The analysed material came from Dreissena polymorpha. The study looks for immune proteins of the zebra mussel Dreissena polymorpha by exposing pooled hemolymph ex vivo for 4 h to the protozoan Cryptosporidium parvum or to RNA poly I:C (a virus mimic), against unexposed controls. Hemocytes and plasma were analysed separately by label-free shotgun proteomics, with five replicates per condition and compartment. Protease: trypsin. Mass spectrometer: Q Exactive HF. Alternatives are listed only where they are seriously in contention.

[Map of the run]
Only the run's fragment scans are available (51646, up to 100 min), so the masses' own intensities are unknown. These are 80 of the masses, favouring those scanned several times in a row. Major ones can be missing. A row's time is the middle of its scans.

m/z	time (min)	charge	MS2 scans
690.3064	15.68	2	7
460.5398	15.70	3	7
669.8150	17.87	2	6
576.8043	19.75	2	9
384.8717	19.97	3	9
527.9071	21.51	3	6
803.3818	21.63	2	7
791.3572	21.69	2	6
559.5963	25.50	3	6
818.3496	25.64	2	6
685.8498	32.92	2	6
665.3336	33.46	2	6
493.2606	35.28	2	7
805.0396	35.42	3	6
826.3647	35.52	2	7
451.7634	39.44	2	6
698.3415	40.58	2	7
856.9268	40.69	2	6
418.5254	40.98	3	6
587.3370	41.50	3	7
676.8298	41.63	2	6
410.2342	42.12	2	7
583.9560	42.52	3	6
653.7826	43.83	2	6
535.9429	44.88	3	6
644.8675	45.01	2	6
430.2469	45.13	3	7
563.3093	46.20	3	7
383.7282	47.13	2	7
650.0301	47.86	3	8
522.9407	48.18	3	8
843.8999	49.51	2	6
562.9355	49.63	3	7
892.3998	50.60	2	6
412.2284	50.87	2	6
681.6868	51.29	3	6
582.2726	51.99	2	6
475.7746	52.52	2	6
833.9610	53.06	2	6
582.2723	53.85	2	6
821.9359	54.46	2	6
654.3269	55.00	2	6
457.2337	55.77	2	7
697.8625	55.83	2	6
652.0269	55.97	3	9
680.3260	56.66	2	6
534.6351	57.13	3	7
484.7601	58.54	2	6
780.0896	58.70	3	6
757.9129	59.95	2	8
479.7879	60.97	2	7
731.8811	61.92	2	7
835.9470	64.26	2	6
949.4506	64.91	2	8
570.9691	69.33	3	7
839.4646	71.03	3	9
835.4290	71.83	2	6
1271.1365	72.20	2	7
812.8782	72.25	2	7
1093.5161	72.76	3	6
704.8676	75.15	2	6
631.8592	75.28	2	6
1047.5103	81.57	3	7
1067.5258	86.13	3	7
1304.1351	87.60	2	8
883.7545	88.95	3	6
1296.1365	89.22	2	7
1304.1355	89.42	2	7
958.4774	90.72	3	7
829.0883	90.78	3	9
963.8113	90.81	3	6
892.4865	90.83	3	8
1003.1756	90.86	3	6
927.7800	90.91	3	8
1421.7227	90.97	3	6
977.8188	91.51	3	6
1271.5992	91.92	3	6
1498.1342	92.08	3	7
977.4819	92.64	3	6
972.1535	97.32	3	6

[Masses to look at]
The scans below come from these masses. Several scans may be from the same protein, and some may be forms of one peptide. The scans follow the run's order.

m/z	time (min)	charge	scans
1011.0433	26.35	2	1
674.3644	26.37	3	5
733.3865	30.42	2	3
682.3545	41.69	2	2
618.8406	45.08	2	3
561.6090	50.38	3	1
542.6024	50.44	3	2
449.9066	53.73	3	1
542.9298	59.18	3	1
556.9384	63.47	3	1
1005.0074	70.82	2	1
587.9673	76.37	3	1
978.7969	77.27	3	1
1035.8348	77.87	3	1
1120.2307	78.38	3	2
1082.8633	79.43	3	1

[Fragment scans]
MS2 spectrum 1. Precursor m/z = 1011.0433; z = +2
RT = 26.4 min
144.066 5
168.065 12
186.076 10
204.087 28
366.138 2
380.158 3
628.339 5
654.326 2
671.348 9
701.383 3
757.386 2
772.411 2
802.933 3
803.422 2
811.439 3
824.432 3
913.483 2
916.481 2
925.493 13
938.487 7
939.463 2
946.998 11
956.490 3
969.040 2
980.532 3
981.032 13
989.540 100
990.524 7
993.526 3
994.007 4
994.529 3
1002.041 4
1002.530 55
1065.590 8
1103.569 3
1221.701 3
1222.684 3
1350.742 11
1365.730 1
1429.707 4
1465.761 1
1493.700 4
Peak assignments: 654.33 [b5-17], 671.35 [b5], 701.38 [y6], 772.41 [y7], 802.93 [y14-17(2+)], 811.44 [y14(2+)], 824.43 [b14(2+)], 938.49 [b7-18], 939.46 [b7-17], 956.49 [b7], 1002.04 [precursor-18(2+)], 1002.53 [precursor-17(2+)], 1065.59 [y10], 1221.70 [y11], 1350.74 [y12], 1465.76 [y13]
Putative peptide: (+43.01)-VKERDERPPVAPTEQVK (weak, 55%) or VK(+43.01)ERDERPPVAPTEQVK (very weak, 30%)
Protein: Uncharacterized protein (DPMN_108715, A0A9D4K9F4)

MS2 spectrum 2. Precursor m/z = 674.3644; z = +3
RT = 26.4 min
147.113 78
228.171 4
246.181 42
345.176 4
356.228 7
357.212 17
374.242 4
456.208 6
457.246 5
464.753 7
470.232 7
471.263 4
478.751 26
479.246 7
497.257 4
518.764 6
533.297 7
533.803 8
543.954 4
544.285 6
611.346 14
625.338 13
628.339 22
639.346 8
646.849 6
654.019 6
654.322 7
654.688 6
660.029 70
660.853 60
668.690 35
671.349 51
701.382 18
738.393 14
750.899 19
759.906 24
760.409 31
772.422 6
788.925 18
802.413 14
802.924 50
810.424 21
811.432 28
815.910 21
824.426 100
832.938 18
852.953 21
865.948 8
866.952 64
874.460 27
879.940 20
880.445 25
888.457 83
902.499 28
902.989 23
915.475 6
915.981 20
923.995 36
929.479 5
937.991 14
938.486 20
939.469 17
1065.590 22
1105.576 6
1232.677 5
Peak assignments: 147.11 [y1], 228.17 [y2-18], 246.18 [y2], 356.23 [y3-18], 357.21 [y3-17], 374.24 [y3], 456.21 [int. PTEQ], 470.23 [b7-17(2+)], 478.75 [b7(2+)], 518.76 [b8-17(2+)], 533.30 [y10(2+)], 533.80 [y10(2+) M+1], 611.35 [y11(2+)], 625.34 [b10(2+)], 654.32 [b5-17], 660.85 [b11(2+)], 668.69 [precursor-17(3+)], 671.35 [b5], 701.38 [y6], 750.90 [b13-18(2+)], 759.91 [b13(2+)], 760.41 [b13(2+) M+1], 772.42 [y7], 802.92 [y14-17(2+)], 811.43 [y14(2+)], 815.91 [b14-17(2+)], 824.43 [b14(2+)], 866.95 [y15-18(2+)], 879.94 [b15-17(2+)], 880.45 [b15-17(2+) M+1], 888.46 [b15(2+)], 929.48 [b16-17(2+)], 937.99 [b16(2+)], 938.49 [b7-18], 939.47 [b7-17], 1065.59 [y10]
Putative peptide: VK(+43.01)ERDERPPVAPTEQVK (moderate, 80%) or (+43.01)-VKERDERPPVAPTEQVK (very weak, 5%)
Protein: Uncharacterized protein (DPMN_108715, A0A9D4K9F4)

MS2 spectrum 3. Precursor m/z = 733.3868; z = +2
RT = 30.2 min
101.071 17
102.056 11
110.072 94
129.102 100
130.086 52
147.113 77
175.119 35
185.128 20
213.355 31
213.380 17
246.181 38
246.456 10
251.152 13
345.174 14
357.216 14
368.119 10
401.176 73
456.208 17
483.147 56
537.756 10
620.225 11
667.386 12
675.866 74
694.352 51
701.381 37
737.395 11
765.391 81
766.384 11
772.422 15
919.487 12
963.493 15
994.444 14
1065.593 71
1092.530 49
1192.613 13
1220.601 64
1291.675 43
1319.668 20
Peak assignments: 101.07 [imm Q], 102.06 [imm E], 129.10 [y1-18], 130.09 [y1-17], 147.11 [y1], 246.18 [y2], 357.22 [y3-17], 401.18 [b3], 456.21 [int. PTEQ], 537.76 [b10-18(2+)], 675.87 [y12(2+)], 694.35 [b6], 701.38 [y6], 737.40 [a7], 765.39 [b7], 772.42 [y7], 963.49 [b9], 1065.59 [y10], 1092.53 [b10], 1220.60 [b11], 1319.67 [b12]
Putative peptide: DERPPVAPTEQVK (very strong, 99%)
Protein: Uncharacterized protein (DPMN_108715, A0A9D4K9F4)

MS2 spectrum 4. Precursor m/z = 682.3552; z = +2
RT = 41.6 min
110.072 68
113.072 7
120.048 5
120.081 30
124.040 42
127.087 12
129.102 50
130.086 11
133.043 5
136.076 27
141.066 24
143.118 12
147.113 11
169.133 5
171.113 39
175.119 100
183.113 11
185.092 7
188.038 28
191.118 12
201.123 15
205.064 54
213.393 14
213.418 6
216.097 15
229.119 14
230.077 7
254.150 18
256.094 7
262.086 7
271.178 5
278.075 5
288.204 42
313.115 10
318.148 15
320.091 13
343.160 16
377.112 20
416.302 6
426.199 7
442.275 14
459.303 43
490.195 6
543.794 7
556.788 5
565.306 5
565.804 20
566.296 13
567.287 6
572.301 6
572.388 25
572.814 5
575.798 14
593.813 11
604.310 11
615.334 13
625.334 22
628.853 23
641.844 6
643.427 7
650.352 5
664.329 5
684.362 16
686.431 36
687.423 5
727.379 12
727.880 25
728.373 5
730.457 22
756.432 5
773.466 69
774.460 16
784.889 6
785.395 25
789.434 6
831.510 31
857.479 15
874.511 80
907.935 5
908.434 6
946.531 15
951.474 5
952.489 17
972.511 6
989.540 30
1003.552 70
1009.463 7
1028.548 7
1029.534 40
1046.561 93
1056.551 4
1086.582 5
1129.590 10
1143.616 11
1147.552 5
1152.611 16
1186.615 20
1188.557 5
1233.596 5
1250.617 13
Peak assignments: 143.12 [a2], 171.11 [b2], 175.12 [y1], 254.15 [b3-64], 262.09 [int. GM(+15.99)G], 271.18 [y2-17], 288.20 [y2], 318.15 [b3], 320.09 [int. M(+15.99)GD], 377.11 [int. GM(+15.99)GD], 426.20 [b5-64], 442.28 [y3-17], 459.30 [y3], 490.20 [b5], 572.39 [y4], 650.35 [precursor-64(2+)], 686.43 [y5], 756.43 [y6-17], 773.47 [y6], 857.48 [y7-17], 874.51 [y7], 972.51 [y8-17], 989.54 [y8], 1028.55 [y9-18], 1029.53 [y9-17], 1046.56 [y9], 1129.59 [y10-64], 1186.62 [y11-64], 1233.60 [y11-17], 1250.62 [y11]
Putative peptide: IGM(+15.99)GDTSNLK(+43.01)IR (strong, 90%)
Protein: Uncharacterized protein (DPMN_108715, A0A9D4K9F4)

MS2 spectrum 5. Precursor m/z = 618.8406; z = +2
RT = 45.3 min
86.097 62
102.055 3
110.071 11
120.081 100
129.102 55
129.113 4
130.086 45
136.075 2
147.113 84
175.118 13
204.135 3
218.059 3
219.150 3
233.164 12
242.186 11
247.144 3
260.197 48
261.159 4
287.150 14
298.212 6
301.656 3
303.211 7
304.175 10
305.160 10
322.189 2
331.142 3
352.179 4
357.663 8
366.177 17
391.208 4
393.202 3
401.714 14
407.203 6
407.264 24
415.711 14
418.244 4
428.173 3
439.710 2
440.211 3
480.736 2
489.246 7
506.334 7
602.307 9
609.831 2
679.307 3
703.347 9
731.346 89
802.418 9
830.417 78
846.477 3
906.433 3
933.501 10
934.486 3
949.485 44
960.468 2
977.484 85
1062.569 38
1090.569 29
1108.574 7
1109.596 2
Peak assignments: 86.10 [imm L/I], 102.06 [imm E], 120.08 [imm F], 129.10 [y1-18], 129.11 [imm R], 130.09 [y1-17], 147.11 [y1], 219.15 [int. VF-28], 233.16 [int. FL-28], 242.19 [y2-18], 247.14 [int. VF], 260.20 [y2], 261.16 [int. FL], 287.15 [b2-17], 301.66 [b5(2+)], 304.18 [b2], 357.66 [b6-17(2+)], 366.18 [b6(2+)], 391.21 [b3], 407.26 [y3], 415.71 [b7(2+)], 440.21 [int. PNEV], 480.74 [b8-17(2+)], 489.25 [b8(2+)], 506.33 [y4], 602.31 [b5], 609.83 [precursor-18(2+)], 731.35 [b6], 802.42 [a7], 830.42 [b7], 846.48 [y7], 933.50 [y8], 949.49 [a8], 977.48 [b8], 1062.57 [a9], 1090.57 [b9]
Putative peptide: FRSPNEVFLK (very strong, 99%)
Protein: Uncharacterized protein (DPMN_108715, A0A9D4K9F4)

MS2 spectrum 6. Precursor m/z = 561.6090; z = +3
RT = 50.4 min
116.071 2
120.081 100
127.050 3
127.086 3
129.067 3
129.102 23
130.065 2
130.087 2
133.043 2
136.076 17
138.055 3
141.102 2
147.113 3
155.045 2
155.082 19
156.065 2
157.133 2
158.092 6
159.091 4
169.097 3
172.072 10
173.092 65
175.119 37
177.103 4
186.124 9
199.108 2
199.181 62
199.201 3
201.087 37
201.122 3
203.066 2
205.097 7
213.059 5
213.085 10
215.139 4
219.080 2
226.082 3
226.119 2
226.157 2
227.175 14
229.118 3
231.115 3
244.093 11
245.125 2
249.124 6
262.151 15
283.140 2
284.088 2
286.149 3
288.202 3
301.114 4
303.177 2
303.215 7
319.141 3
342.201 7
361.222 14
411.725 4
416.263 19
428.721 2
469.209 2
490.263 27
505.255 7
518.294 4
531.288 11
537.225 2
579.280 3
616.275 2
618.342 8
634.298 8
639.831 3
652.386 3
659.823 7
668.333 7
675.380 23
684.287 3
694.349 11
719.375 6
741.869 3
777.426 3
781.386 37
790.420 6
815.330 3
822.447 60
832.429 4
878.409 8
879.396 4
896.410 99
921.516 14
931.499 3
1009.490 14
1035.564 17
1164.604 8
Peak assignments: 120.08 [imm F], 158.09 [y1-17], 172.07 [int. GN], 173.09 [a2], 175.12 [y1], 177.10 [int. FG-28], 201.09 [b2], 201.12 [int. EV-28], 205.10 [int. FG], 226.08 [int. NE-18], 229.12 [int. EV], 244.09 [int. NE], 245.13 [y2-17], 262.15 [y2], 301.11 [int. GNE], 319.14 [int. FGN], 361.22 [y3], 411.73 [y6(2+)], 490.26 [y4], 639.83 [y10(2+)], 659.82 [y11-17(2+)], 668.33 [y11(2+)], 675.38 [y5], 741.87 [y12(2+)], 822.45 [y6], 921.52 [y7], 1035.56 [y8], 1164.60 [y9]
Putative peptide: AEFGNENVFK(+57.02)EVSR (strong, 90%)
Protein: Uncharacterized protein (DPMN_108715, A0A9D4K9F4)

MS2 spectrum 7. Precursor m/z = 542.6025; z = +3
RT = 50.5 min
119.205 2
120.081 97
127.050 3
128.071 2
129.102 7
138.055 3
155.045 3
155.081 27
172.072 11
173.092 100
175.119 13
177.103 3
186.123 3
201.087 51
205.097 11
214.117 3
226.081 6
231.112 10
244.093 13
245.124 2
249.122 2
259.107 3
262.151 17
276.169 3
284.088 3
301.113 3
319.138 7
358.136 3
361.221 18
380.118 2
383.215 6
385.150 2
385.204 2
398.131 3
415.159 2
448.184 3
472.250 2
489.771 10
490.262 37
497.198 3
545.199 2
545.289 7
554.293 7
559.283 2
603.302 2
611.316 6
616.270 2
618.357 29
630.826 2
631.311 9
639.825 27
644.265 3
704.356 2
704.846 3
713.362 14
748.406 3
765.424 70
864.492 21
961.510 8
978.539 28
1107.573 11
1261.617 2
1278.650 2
Compared with scan 6, this peptide measures about 57.02 Da lighter. The peaks in common include that scan's b2, y1, y2, y3 and y4. Moved by the same mass, divided by the ion's charge: that scan's y5 to 618.36, y6 to 765.42, y6(2+) to 383.22, y7 to 864.49, y8 to 978.54.
Peak assignments: 120.08 [imm F], 172.07 [int. GN], 173.09 [a2], 175.12 [y1], 177.10 [int. FG-28], 186.12 [int. NV-28], 201.09 [b2], 205.10 [int. FG], 214.12 [int. NV], 226.08 [int. NE-18], 244.09 [int. NE], 245.12 [y2-17], 262.15 [y2], 276.17 [int. FK], 301.11 [int. GNE], 319.14 [int. FGN], 358.14 [int. NEN], 361.22 [y3], 383.22 [y6(2+)], 415.16 [int. GNEN], 448.18 [int. EFGN], 472.25 [y4-18], 489.77 [y8(2+)], 490.26 [y4], 545.29 [y9-18(2+)], 554.29 [y9(2+)], 611.32 [y10(2+)], 618.36 [y5], 631.31 [y11-17(2+)], 639.83 [y11(2+)], 704.36 [y12-18(2+)], 704.85 [y12-17(2+)], 713.36 [y12(2+)], 748.41 [y6-17], 765.42 [y6], 864.49 [y7], 961.51 [y8-17], 978.54 [y8], 1107.57 [y9], 1261.62 [y11-17], 1278.65 [y11]
Putative peptide: AEFGNENVFKEVSR (very strong, 99%)
Protein: Uncharacterized protein (DPMN_108715, A0A9D4K9F4)

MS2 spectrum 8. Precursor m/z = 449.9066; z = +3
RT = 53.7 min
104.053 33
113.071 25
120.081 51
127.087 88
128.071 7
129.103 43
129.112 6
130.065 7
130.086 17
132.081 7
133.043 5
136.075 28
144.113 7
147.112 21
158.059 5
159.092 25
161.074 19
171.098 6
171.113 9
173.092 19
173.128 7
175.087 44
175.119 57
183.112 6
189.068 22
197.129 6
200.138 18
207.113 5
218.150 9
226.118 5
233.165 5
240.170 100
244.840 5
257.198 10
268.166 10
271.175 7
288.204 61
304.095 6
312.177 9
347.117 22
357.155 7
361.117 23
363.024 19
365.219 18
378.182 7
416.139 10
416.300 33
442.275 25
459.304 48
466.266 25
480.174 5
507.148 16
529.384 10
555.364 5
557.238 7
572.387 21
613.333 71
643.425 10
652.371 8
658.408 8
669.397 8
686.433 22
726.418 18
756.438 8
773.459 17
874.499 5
Against scan 4, this peptide measures about 16.00 Da lighter. Shared peaks include that scan's b2, y1, y2, y3, y4, y5, y6 and y7.
Peak assignments: 104.05 [imm M], 129.11 [imm R], 171.11 [b2], 175.12 [y1], 271.18 [y2-17], 288.20 [y2], 304.10 [int. MGD], 361.12 [int. GMGD], 442.28 [y3-17], 459.30 [y3], 555.36 [y4-17], 557.24 [b6-18], 572.39 [y4], 669.40 [y5-17], 686.43 [y5], 756.44 [y6-17], 773.46 [y6], 874.50 [y7]
Putative peptide: IGMGDTSNLK(+43.01)IR (strong, 90%)
Protein: Uncharacterized protein (DPMN_108715, A0A9D4K9F4)

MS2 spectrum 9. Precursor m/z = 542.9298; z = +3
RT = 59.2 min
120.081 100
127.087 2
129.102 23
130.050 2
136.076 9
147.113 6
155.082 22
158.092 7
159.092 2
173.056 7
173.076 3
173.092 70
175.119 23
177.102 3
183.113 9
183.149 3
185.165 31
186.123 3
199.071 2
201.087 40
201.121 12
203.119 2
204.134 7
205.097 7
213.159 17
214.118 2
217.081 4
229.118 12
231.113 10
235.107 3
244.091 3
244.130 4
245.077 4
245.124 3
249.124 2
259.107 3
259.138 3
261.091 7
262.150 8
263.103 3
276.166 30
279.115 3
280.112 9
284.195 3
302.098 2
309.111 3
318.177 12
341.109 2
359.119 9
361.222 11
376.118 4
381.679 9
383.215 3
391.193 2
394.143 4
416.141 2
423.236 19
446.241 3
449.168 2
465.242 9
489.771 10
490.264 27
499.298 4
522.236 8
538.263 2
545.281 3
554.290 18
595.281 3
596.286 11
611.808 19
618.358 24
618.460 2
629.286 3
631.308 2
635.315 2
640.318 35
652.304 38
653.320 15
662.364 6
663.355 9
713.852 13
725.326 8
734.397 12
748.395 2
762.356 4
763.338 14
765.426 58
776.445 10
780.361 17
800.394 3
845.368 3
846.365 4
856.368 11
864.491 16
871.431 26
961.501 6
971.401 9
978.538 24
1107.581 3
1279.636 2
Compared with scan 7, the neutral mass is about 0.98 Da heavier. The peaks in common include that scan's y5, y6, y6(2+), y7, y8, y8(2+), y9 and y9(2+). Shifted by that mass, divided by the ion's charge: that scan's y10(2+) to 611.81, y11 to 1279.64, y11(2+) to 640.32, y12(2+) to 713.85.
Peak assignments: 120.08 [imm F], 158.09 [y1-17], 173.06 [int. GN(+0.98)], 173.09 [a2], 175.12 [y1], 177.10 [int. FG-28], 186.12 [int. NV-28], 201.09 [b2], 205.10 [int. FG], 214.12 [int. NV], 217.08 [int. N(+0.98)E-28], 229.12 [int. EV], 244.09 [int. EN], 245.08 [int. N(+0.98)E], 245.12 [y2-17], 262.15 [y2], 302.10 [int. GN(+0.98)E], 341.11 [int. N(+0.98)EN-18], 359.12 [int. N(+0.98)EN], 361.22 [y3], 383.22 [y6(2+)], 416.14 [int. GN(+0.98)EN], 449.17 [int. EFGN(+0.98)], 489.77 [y8(2+)], 490.26 [y4], 554.29 [y9(2+)], 611.81 [y10(2+)], 618.36 [y5], 631.31 [y11-18(2+)], 640.32 [y11(2+)], 713.85 [y12(2+)], 748.40 [y6-17], 765.43 [y6], 864.49 [y7], 978.54 [y8], 1107.58 [y9], 1279.64 [y11]
Putative peptide: AEFGN(+0.98)ENVFKEVSR (very strong, 99%)
Protein: Uncharacterized protein (DPMN_108715, A0A9D4K9F4)

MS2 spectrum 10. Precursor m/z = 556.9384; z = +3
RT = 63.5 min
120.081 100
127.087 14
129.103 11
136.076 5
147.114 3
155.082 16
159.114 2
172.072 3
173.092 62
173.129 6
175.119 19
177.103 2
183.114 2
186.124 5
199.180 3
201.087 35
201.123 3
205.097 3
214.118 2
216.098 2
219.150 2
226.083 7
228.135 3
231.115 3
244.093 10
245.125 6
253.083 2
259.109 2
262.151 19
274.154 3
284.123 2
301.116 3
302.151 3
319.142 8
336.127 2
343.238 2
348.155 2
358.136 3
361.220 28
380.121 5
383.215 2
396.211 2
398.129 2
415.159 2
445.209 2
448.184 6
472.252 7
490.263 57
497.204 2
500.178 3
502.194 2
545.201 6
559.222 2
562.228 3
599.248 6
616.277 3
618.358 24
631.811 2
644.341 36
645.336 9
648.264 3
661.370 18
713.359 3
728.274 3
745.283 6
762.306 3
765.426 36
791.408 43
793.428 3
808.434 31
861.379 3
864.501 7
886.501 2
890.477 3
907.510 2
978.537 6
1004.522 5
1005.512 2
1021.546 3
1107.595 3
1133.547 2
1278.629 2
Against scan 6, this peptide measures about 14.01 Da lighter. Recurring here: that scan's b2, y1, y2, y3 and y4. Moved by the same mass: scan 6's y5 to 661.37, y6 to 808.43, y7 to 907.51, y8 to 1021.55.
Peak assignments: 120.08 [imm F], 172.07 [int. GN], 173.09 [a2], 175.12 [y1], 177.10 [int. FG-28], 186.12 [int. NV-28], 201.09 [b2], 205.10 [int. FG], 214.12 [int. NV], 216.10 [int. NE-28], 226.08 [int. NE-18], 244.09 [int. NE], 245.13 [y2-17], 262.15 [y2], 301.12 [int. GNE], 319.14 [int. FGN], 348.16 [b3], 358.14 [int. NEN], 361.22 [y3], 396.21 [y6-17(2+)], 415.16 [int. GNEN], 448.18 [int. EFGN], 472.25 [y4-18], 490.26 [y4], 502.19 [b5-17], 644.34 [y5-17], 648.26 [b6], 661.37 [y5], 745.28 [b7-17], 762.31 [b7], 791.41 [y6-17], 808.43 [y6], 861.38 [b8], 890.48 [y7-17], 907.51 [y7], 1004.52 [y8-17], 1021.55 [y8]
Putative peptide: AEFGNENVFK(+43.01)EVSR (strong, 90%)
Protein: Uncharacterized protein (DPMN_108715, A0A9D4K9F4)

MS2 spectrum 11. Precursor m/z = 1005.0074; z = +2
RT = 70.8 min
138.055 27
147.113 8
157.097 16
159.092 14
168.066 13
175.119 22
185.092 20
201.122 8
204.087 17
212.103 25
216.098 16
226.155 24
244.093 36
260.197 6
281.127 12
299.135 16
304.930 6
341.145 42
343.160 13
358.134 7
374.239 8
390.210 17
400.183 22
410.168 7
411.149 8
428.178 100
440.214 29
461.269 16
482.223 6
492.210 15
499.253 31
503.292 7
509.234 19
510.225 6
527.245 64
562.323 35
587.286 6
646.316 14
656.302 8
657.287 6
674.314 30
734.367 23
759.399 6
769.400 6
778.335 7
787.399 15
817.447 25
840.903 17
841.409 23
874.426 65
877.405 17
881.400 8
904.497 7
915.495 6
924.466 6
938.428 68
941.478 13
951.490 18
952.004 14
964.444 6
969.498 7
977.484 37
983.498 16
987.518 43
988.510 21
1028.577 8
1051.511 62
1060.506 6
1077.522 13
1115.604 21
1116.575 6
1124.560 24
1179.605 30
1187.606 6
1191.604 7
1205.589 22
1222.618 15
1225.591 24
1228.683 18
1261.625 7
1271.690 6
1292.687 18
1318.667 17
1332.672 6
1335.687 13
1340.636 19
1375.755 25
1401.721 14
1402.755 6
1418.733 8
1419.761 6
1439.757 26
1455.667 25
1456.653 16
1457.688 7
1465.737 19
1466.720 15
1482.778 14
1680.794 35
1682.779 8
Peak assignments: 147.11 [y1], 157.10 [a2], 185.09 [b2], 260.20 [y2], 281.13 [b3-18], 299.14 [b3], 341.15 [int. PNE], 343.16 [int. NEV], 374.24 [y3], 400.18 [a4], 410.17 [b4-18], 411.15 [b4-17], 428.18 [b4], 440.21 [int. PNEV], 461.27 [y4], 499.25 [a5], 509.23 [b5-18], 510.23 [b5-17], 527.25 [b5], 562.32 [y5], 587.29 [int. PNEVF], 646.32 [a6], 656.30 [b6-18], 657.29 [b6-17], 674.31 [b6], 734.37 [y7], 759.40 [a7], 787.40 [b7], 874.43 [y9-64], 881.40 [y8], 938.43 [y9], 941.48 [b8-17], 1051.51 [y10], 1205.59 [y11-17], 1222.62 [y11], 1271.69 [y12-64], 1318.67 [y12-17], 1332.67 [b12], 1335.69 [y12], 1465.74 [y13-17], 1482.78 [y13]
Putative peptide: SPNEVFLK(+43.01)IGM(+15.99)GDTSNLK (strong, 90%)
Protein: Uncharacterized protein (DPMN_108715, A0A9D4K9F4)

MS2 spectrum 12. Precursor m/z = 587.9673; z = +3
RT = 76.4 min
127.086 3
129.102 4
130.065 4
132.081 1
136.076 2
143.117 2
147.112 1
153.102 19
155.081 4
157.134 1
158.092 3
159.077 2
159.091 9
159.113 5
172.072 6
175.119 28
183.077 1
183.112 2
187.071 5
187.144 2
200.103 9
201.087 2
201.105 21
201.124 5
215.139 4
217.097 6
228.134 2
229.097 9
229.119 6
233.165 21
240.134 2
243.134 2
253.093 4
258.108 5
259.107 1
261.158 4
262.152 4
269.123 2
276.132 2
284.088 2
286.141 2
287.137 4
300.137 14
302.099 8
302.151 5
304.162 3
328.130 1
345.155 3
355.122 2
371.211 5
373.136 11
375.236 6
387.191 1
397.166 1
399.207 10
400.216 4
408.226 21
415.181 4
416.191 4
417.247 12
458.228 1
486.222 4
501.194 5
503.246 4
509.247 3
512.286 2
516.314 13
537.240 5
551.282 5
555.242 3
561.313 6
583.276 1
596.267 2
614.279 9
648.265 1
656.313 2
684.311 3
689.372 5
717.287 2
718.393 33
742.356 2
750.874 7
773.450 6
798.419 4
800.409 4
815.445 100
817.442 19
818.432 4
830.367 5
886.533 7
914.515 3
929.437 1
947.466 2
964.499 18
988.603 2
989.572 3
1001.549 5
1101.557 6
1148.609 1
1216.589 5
Peak assignments: 158.09 [y1-17], 159.08 [int. GE-28], 175.12 [y1], 183.08 [int. EA-18], 187.07 [int. GE], 200.10 [int. AQ], 201.09 [int. EA], 201.12 [a2], 215.14 [int. IE-28], 229.12 [b2], 243.13 [int. IE], 258.11 [int. GEA], 276.13 [int. QF], 284.09 [int. DGE-18], 286.14 [b3], 287.14 [y2-17], 300.14 [int. PMA], 302.10 [int. DGE], 304.16 [y2], 373.14 [int. DGEA], 387.19 [a4], 399.21 [int. VPMA], 400.22 [y3-17], 408.23 [y7(2+)], 415.18 [b4], 417.25 [y3], 458.23 [a5], 486.22 [b5], 516.31 [y4], 596.27 [b6-18], 614.28 [b6], 718.39 [y6], 798.42 [y7-17], 815.45 [y7], 830.37 [b8-18], 914.52 [y8], 929.44 [b9-18], 1001.55 [y9], 1148.61 [y10]
Putative peptide: IDGEAQFSVPMAVIER (very strong, 99%)
Protein: Uncharacterized protein (DPMN_108715, A0A9D4K9F4)

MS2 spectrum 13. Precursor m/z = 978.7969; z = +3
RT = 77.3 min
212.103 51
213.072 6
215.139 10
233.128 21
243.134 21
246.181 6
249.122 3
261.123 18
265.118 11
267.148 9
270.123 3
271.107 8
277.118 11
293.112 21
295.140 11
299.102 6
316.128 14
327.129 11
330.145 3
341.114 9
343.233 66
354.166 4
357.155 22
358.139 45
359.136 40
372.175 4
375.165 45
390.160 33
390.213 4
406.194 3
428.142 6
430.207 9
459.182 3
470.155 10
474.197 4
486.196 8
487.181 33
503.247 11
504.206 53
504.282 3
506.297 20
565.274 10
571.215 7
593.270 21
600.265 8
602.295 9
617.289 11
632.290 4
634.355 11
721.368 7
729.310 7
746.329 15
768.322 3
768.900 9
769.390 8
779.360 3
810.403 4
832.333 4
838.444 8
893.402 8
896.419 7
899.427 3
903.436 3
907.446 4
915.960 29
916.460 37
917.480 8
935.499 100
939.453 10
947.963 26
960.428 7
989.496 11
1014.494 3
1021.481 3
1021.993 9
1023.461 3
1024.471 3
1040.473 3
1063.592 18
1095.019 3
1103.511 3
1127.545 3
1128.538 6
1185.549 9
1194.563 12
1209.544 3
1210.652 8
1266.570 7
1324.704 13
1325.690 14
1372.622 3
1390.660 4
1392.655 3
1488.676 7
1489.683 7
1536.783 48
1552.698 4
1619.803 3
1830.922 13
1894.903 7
Peak assignments: 212.10 [b2], 215.14 [int. EI-28], 233.13 [int. PY-28], 243.13 [int. EI], 246.18 [y2], 249.12 [int. EF-28], 261.12 [int. PY], 265.12 [int. YE-28], 277.12 [int. EF], 293.11 [int. YE], 327.13 [int. PDN], 343.23 [y3], 354.17 [int. EIE-18], 357.16 [b3-18], 358.14 [b3-17], 359.14 [int. PNM(+15.99)], 372.18 [int. EIE], 375.17 [b3], 390.21 [int. NFK], 406.19 [int. YEI], 430.21 [int. PGFGA], 474.20 [int. PDNF], 486.20 [b4-18], 487.18 [b4-17], 503.25 [int. PYEI], 504.21 [b4], 506.30 [y4], 571.22 [int. PNM(+15.99)PD], 593.27 [int. PGFGAY], 600.27 [b5-17], 602.30 [int. PDNFK], 617.29 [b5], 632.29 [int. PYEIE], 634.36 [y6], 729.31 [b6-17], 746.33 [b6], 768.90 [y14(2+)], 779.36 [int. PYEIEF], 838.44 [y8], 893.40 [b7], 899.43 [y16(2+)], 915.96 [y17-64(2+)], 916.46 [y17-64(2+) M+1], 935.50 [y9], 939.45 [y17-17(2+)], 947.96 [y17(2+)], 989.50 [y18-64(2+)], 1021.48 [y18(2+)], 1040.47 [b8], 1063.59 [y10], 1095.02 [y19(2+)], 1210.65 [y11], 1324.70 [y12], 1536.78 [y14], 1830.92 [y17-64], 1894.90 [y17]
Putative peptide: NPYEIEFFPNM(+15.99)PDNFKPGFGAYPVK (very strong, 99%)
Protein: Uncharacterized protein (DPMN_108715, A0A9D4K9F4)

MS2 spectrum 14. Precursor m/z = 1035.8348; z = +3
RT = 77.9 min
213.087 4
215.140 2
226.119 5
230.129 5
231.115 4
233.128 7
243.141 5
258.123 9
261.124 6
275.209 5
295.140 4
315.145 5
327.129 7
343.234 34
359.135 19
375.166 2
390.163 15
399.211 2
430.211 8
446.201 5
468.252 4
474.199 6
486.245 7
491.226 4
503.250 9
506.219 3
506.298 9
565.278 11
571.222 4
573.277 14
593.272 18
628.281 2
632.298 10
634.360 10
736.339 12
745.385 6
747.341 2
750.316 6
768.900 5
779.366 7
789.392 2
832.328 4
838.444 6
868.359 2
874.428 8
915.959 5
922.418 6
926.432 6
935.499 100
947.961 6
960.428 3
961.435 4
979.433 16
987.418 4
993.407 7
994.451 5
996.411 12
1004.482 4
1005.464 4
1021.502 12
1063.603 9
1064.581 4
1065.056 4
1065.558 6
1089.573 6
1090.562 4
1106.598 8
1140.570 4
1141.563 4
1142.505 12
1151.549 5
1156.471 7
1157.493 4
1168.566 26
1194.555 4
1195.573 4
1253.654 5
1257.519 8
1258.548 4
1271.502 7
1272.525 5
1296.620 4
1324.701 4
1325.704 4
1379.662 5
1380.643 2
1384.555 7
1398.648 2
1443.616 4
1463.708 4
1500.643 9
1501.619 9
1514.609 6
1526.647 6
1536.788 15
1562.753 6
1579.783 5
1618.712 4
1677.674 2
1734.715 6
Relative to scan 13, this peptide measures about 171.11 Da heavier. Recurring here: that scan's y3, y4, y6, y8 and y9.
Peak assignments: 226.12 [b2-17], 243.14 [b2], 327.13 [int. PDN], 343.23 [y3], 359.14 [int. PNM(+15.99)], 375.17 [int. NPY], 390.16 [int. PYE], 430.21 [int. PGFGA], 468.25 [y9(2+)], 474.20 [int. PDNF], 503.25 [int. PYEI], 506.30 [y4], 571.22 [int. PNM(+15.99)PD], 593.27 [int. PGFGAY], 632.30 [b5], 634.36 [y6], 745.39 [b6], 838.44 [y8], 874.43 [b7], 935.50 [y9], 1004.48 [b8-17], 1021.50 [b8], 1089.57 [y10-17], 1106.60 [y10], 1140.57 [a9], 1151.55 [b9-17], 1168.57 [b9], 1253.65 [y11], 1379.66 [b11], 1562.75 [y14-17], 1579.78 [y14]
Putative peptide: KNPYEIEFFPNM(+15.99)PDNFK(+43.01)PGFGAYPVK (strong, 90%)
Protein: Uncharacterized protein (DPMN_108715, A0A9D4K9F4)

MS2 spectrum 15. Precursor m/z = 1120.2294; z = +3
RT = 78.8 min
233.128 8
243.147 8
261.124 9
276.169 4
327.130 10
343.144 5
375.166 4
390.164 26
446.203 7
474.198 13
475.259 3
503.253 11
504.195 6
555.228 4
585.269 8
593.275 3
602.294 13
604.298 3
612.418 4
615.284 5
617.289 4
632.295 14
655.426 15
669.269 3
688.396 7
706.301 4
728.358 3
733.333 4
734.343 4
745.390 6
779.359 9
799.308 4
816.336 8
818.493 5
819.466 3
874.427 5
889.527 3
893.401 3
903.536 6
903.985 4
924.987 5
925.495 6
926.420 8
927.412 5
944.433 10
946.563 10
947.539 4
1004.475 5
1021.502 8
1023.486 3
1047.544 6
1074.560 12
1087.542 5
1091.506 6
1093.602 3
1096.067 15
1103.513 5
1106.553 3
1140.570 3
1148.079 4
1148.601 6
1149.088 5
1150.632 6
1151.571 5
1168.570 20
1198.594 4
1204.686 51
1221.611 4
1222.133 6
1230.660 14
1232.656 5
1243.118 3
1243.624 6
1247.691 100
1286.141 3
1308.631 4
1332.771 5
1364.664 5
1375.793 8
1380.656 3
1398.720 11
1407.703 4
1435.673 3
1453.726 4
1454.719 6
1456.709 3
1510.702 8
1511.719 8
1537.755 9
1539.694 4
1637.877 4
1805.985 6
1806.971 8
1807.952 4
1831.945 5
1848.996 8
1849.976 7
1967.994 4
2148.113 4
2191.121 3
Relative to scan 14, the neutral mass is about 253.18 Da heavier. Recurring here: scan 14's b2, b5, b6, b7, b8 and b9.
Peak assignments: 233.13 [int. PY-28], 243.15 [b2], 261.12 [int. PY], 276.17 [int. FK], 327.13 [int. PDN], 343.14 [int. PNM], 375.17 [int. NPY], 390.16 [int. PYE], 474.20 [int. PDNF], 503.25 [b4], 555.23 [int. PNMPD], 593.28 [int. PGFGAY], 602.29 [int. PDNFK], 615.28 [b5-17], 632.30 [b5], 655.43 [y5], 669.27 [int. PNMPDN], 688.40 [y12(2+)], 728.36 [b6-17], 745.39 [b6], 779.36 [int. PYEIEF], 818.49 [y6], 874.43 [b7], 889.53 [y7], 924.99 [y16(2+)], 925.50 [y16(2+) M+1], 946.56 [y8], 1004.48 [b8-17], 1021.50 [b8], 1047.54 [y18(2+)], 1087.54 [y19-17(2+)], 1093.60 [y9], 1096.07 [y19(2+)], 1140.57 [a9], 1150.63 [y10], 1168.57 [b9], 1230.66 [y11-17], 1243.12 [y21(2+)], 1243.62 [y21(2+) M+1], 1247.69 [y11], 1375.79 [y12], 1510.70 [b12], 1831.95 [y16-17], 1849.00 [y16], 2191.12 [y19]
Putative peptide: KNPYEIEFFPNMPDNFKPGFGAYPVK(+43.01)IR (strong, 85%)
Protein: Uncharacterized protein (DPMN_108715, A0A9D4K9F4)

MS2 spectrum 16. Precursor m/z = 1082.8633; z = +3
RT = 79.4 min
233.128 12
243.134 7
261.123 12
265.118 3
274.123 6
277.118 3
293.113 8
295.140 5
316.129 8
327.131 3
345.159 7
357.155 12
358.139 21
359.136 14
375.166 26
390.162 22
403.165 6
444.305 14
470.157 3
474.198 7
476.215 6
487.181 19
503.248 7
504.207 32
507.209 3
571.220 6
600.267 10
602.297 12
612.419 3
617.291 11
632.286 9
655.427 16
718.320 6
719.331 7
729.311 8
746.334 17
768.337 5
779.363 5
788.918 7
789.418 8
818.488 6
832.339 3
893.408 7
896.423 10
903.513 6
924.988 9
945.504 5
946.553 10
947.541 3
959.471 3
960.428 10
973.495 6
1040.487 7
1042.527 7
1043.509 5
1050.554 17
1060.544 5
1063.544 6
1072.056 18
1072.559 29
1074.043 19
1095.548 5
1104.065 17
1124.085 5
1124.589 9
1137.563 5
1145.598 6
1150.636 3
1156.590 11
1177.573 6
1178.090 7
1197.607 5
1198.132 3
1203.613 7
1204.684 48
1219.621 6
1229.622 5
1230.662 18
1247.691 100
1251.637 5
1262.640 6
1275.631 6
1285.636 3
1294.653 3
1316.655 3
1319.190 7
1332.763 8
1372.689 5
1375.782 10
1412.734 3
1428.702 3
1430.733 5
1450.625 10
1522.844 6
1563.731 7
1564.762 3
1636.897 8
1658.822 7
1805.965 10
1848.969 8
Relative to scan 15, this peptide measures about 112.10 Da lighter. The peaks in common include that scan's y5, y6, y8, y10, y11, y12, y16 and y16(2+).
Peak assignments: 233.13 [int. PY-28], 243.13 [int. EI], 261.12 [int. PY], 265.12 [int. YE-28], 277.12 [int. EF], 293.11 [int. YE], 327.13 [int. PDN], 357.16 [b3-18], 358.14 [b3-17], 359.14 [int. PNM(+15.99)], 375.17 [b3], 390.16 [int. PYE], 474.20 [int. PDNF], 476.22 [a4], 487.18 [b4-17], 503.25 [int. PYEI], 504.21 [b4], 571.22 [int. PNM(+15.99)PD], 600.27 [b5-17], 602.30 [int. PDNFK], 617.29 [b5], 655.43 [y5], 729.31 [b6-17], 746.33 [b6], 779.36 [int. PYEIEF], 818.49 [y6], 893.41 [b7], 924.99 [y16(2+)], 946.55 [y8], 1040.49 [b8], 1072.06 [y19-64(2+)], 1072.56 [y19-64(2+) M+1], 1095.55 [y19-17(2+)], 1104.07 [y19(2+)], 1145.60 [y20-64(2+)], 1150.64 [y10], 1177.57 [y20(2+)], 1230.66 [y11-17], 1247.69 [y11], 1375.78 [y12], 1522.84 [y13], 1636.90 [y14], 1848.97 [y16]
Putative peptide: NPYEIEFFPNM(+15.99)PDNFKPGFGAYPVK(+43.01)IR (strong, 85%)
Protein: Uncharacterized protein (DPMN_108715, A0A9D4K9F4)

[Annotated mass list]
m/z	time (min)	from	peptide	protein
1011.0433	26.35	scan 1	(+43.01)-VKERDERPPVAPTEQVK (site uncertain)	Uncharacterized protein (A0A9D4K9F4)
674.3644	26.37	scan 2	VK(+43.01)ERDERPPVAPTEQVK (site uncertain)	Uncharacterized protein (A0A9D4K9F4)
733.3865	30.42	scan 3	DERPPVAPTEQVK	Uncharacterized protein (A0A9D4K9F4)
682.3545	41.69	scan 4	IGM(+15.99)GDTSNLK(+43.01)IR	Uncharacterized protein (A0A9D4K9F4)
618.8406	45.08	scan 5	FRSPNEVFLK	Uncharacterized protein (A0A9D4K9F4)
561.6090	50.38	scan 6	AEFGNENVFK(+57.02)EVSR	Uncharacterized protein (A0A9D4K9F4)
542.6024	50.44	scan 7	AEFGNENVFKEVSR	Uncharacterized protein (A0A9D4K9F4)
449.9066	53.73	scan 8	IGMGDTSNLK(+43.01)IR	Uncharacterized protein (A0A9D4K9F4)
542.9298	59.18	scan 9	AEFGN(+0.98)ENVFKEVSR	Uncharacterized protein (A0A9D4K9F4)
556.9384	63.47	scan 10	AEFGNENVFK(+43.01)EVSR	Uncharacterized protein (A0A9D4K9F4)
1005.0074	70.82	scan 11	SPNEVFLK(+43.01)IGM(+15.99)GDTSNLK	Uncharacterized protein (A0A9D4K9F4)
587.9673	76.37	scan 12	IDGEAQFSVPMAVIER	Uncharacterized protein (A0A9D4K9F4)
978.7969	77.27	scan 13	NPYEIEFFPNM(+15.99)PDNFKPGFGAYPVK	Uncharacterized protein (A0A9D4K9F4)
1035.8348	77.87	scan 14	KNPYEIEFFPNM(+15.99)PDNFK(+43.01)PGFGAYPVK	Uncharacterized protein (A0A9D4K9F4)
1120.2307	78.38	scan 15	KNPYEIEFFPNMPDNFKPGFGAYPVK(+43.01)IR	Uncharacterized protein (A0A9D4K9F4)
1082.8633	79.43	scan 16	NPYEIEFFPNM(+15.99)PDNFKPGFGAYPVK(+43.01)IR	Uncharacterized protein (A0A9D4K9F4)

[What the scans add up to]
- Scans 1, 2, 3, 4, 5, 6, 7, 8, 9, 10, 11, 12, 13, 14, 15 and 16: 11 peptides of Uncharacterized protein (DPMN_108715, A0A9D4K9F4). These scans cover residues 327-342, 377-421 and 490-525 of its 1146 residues.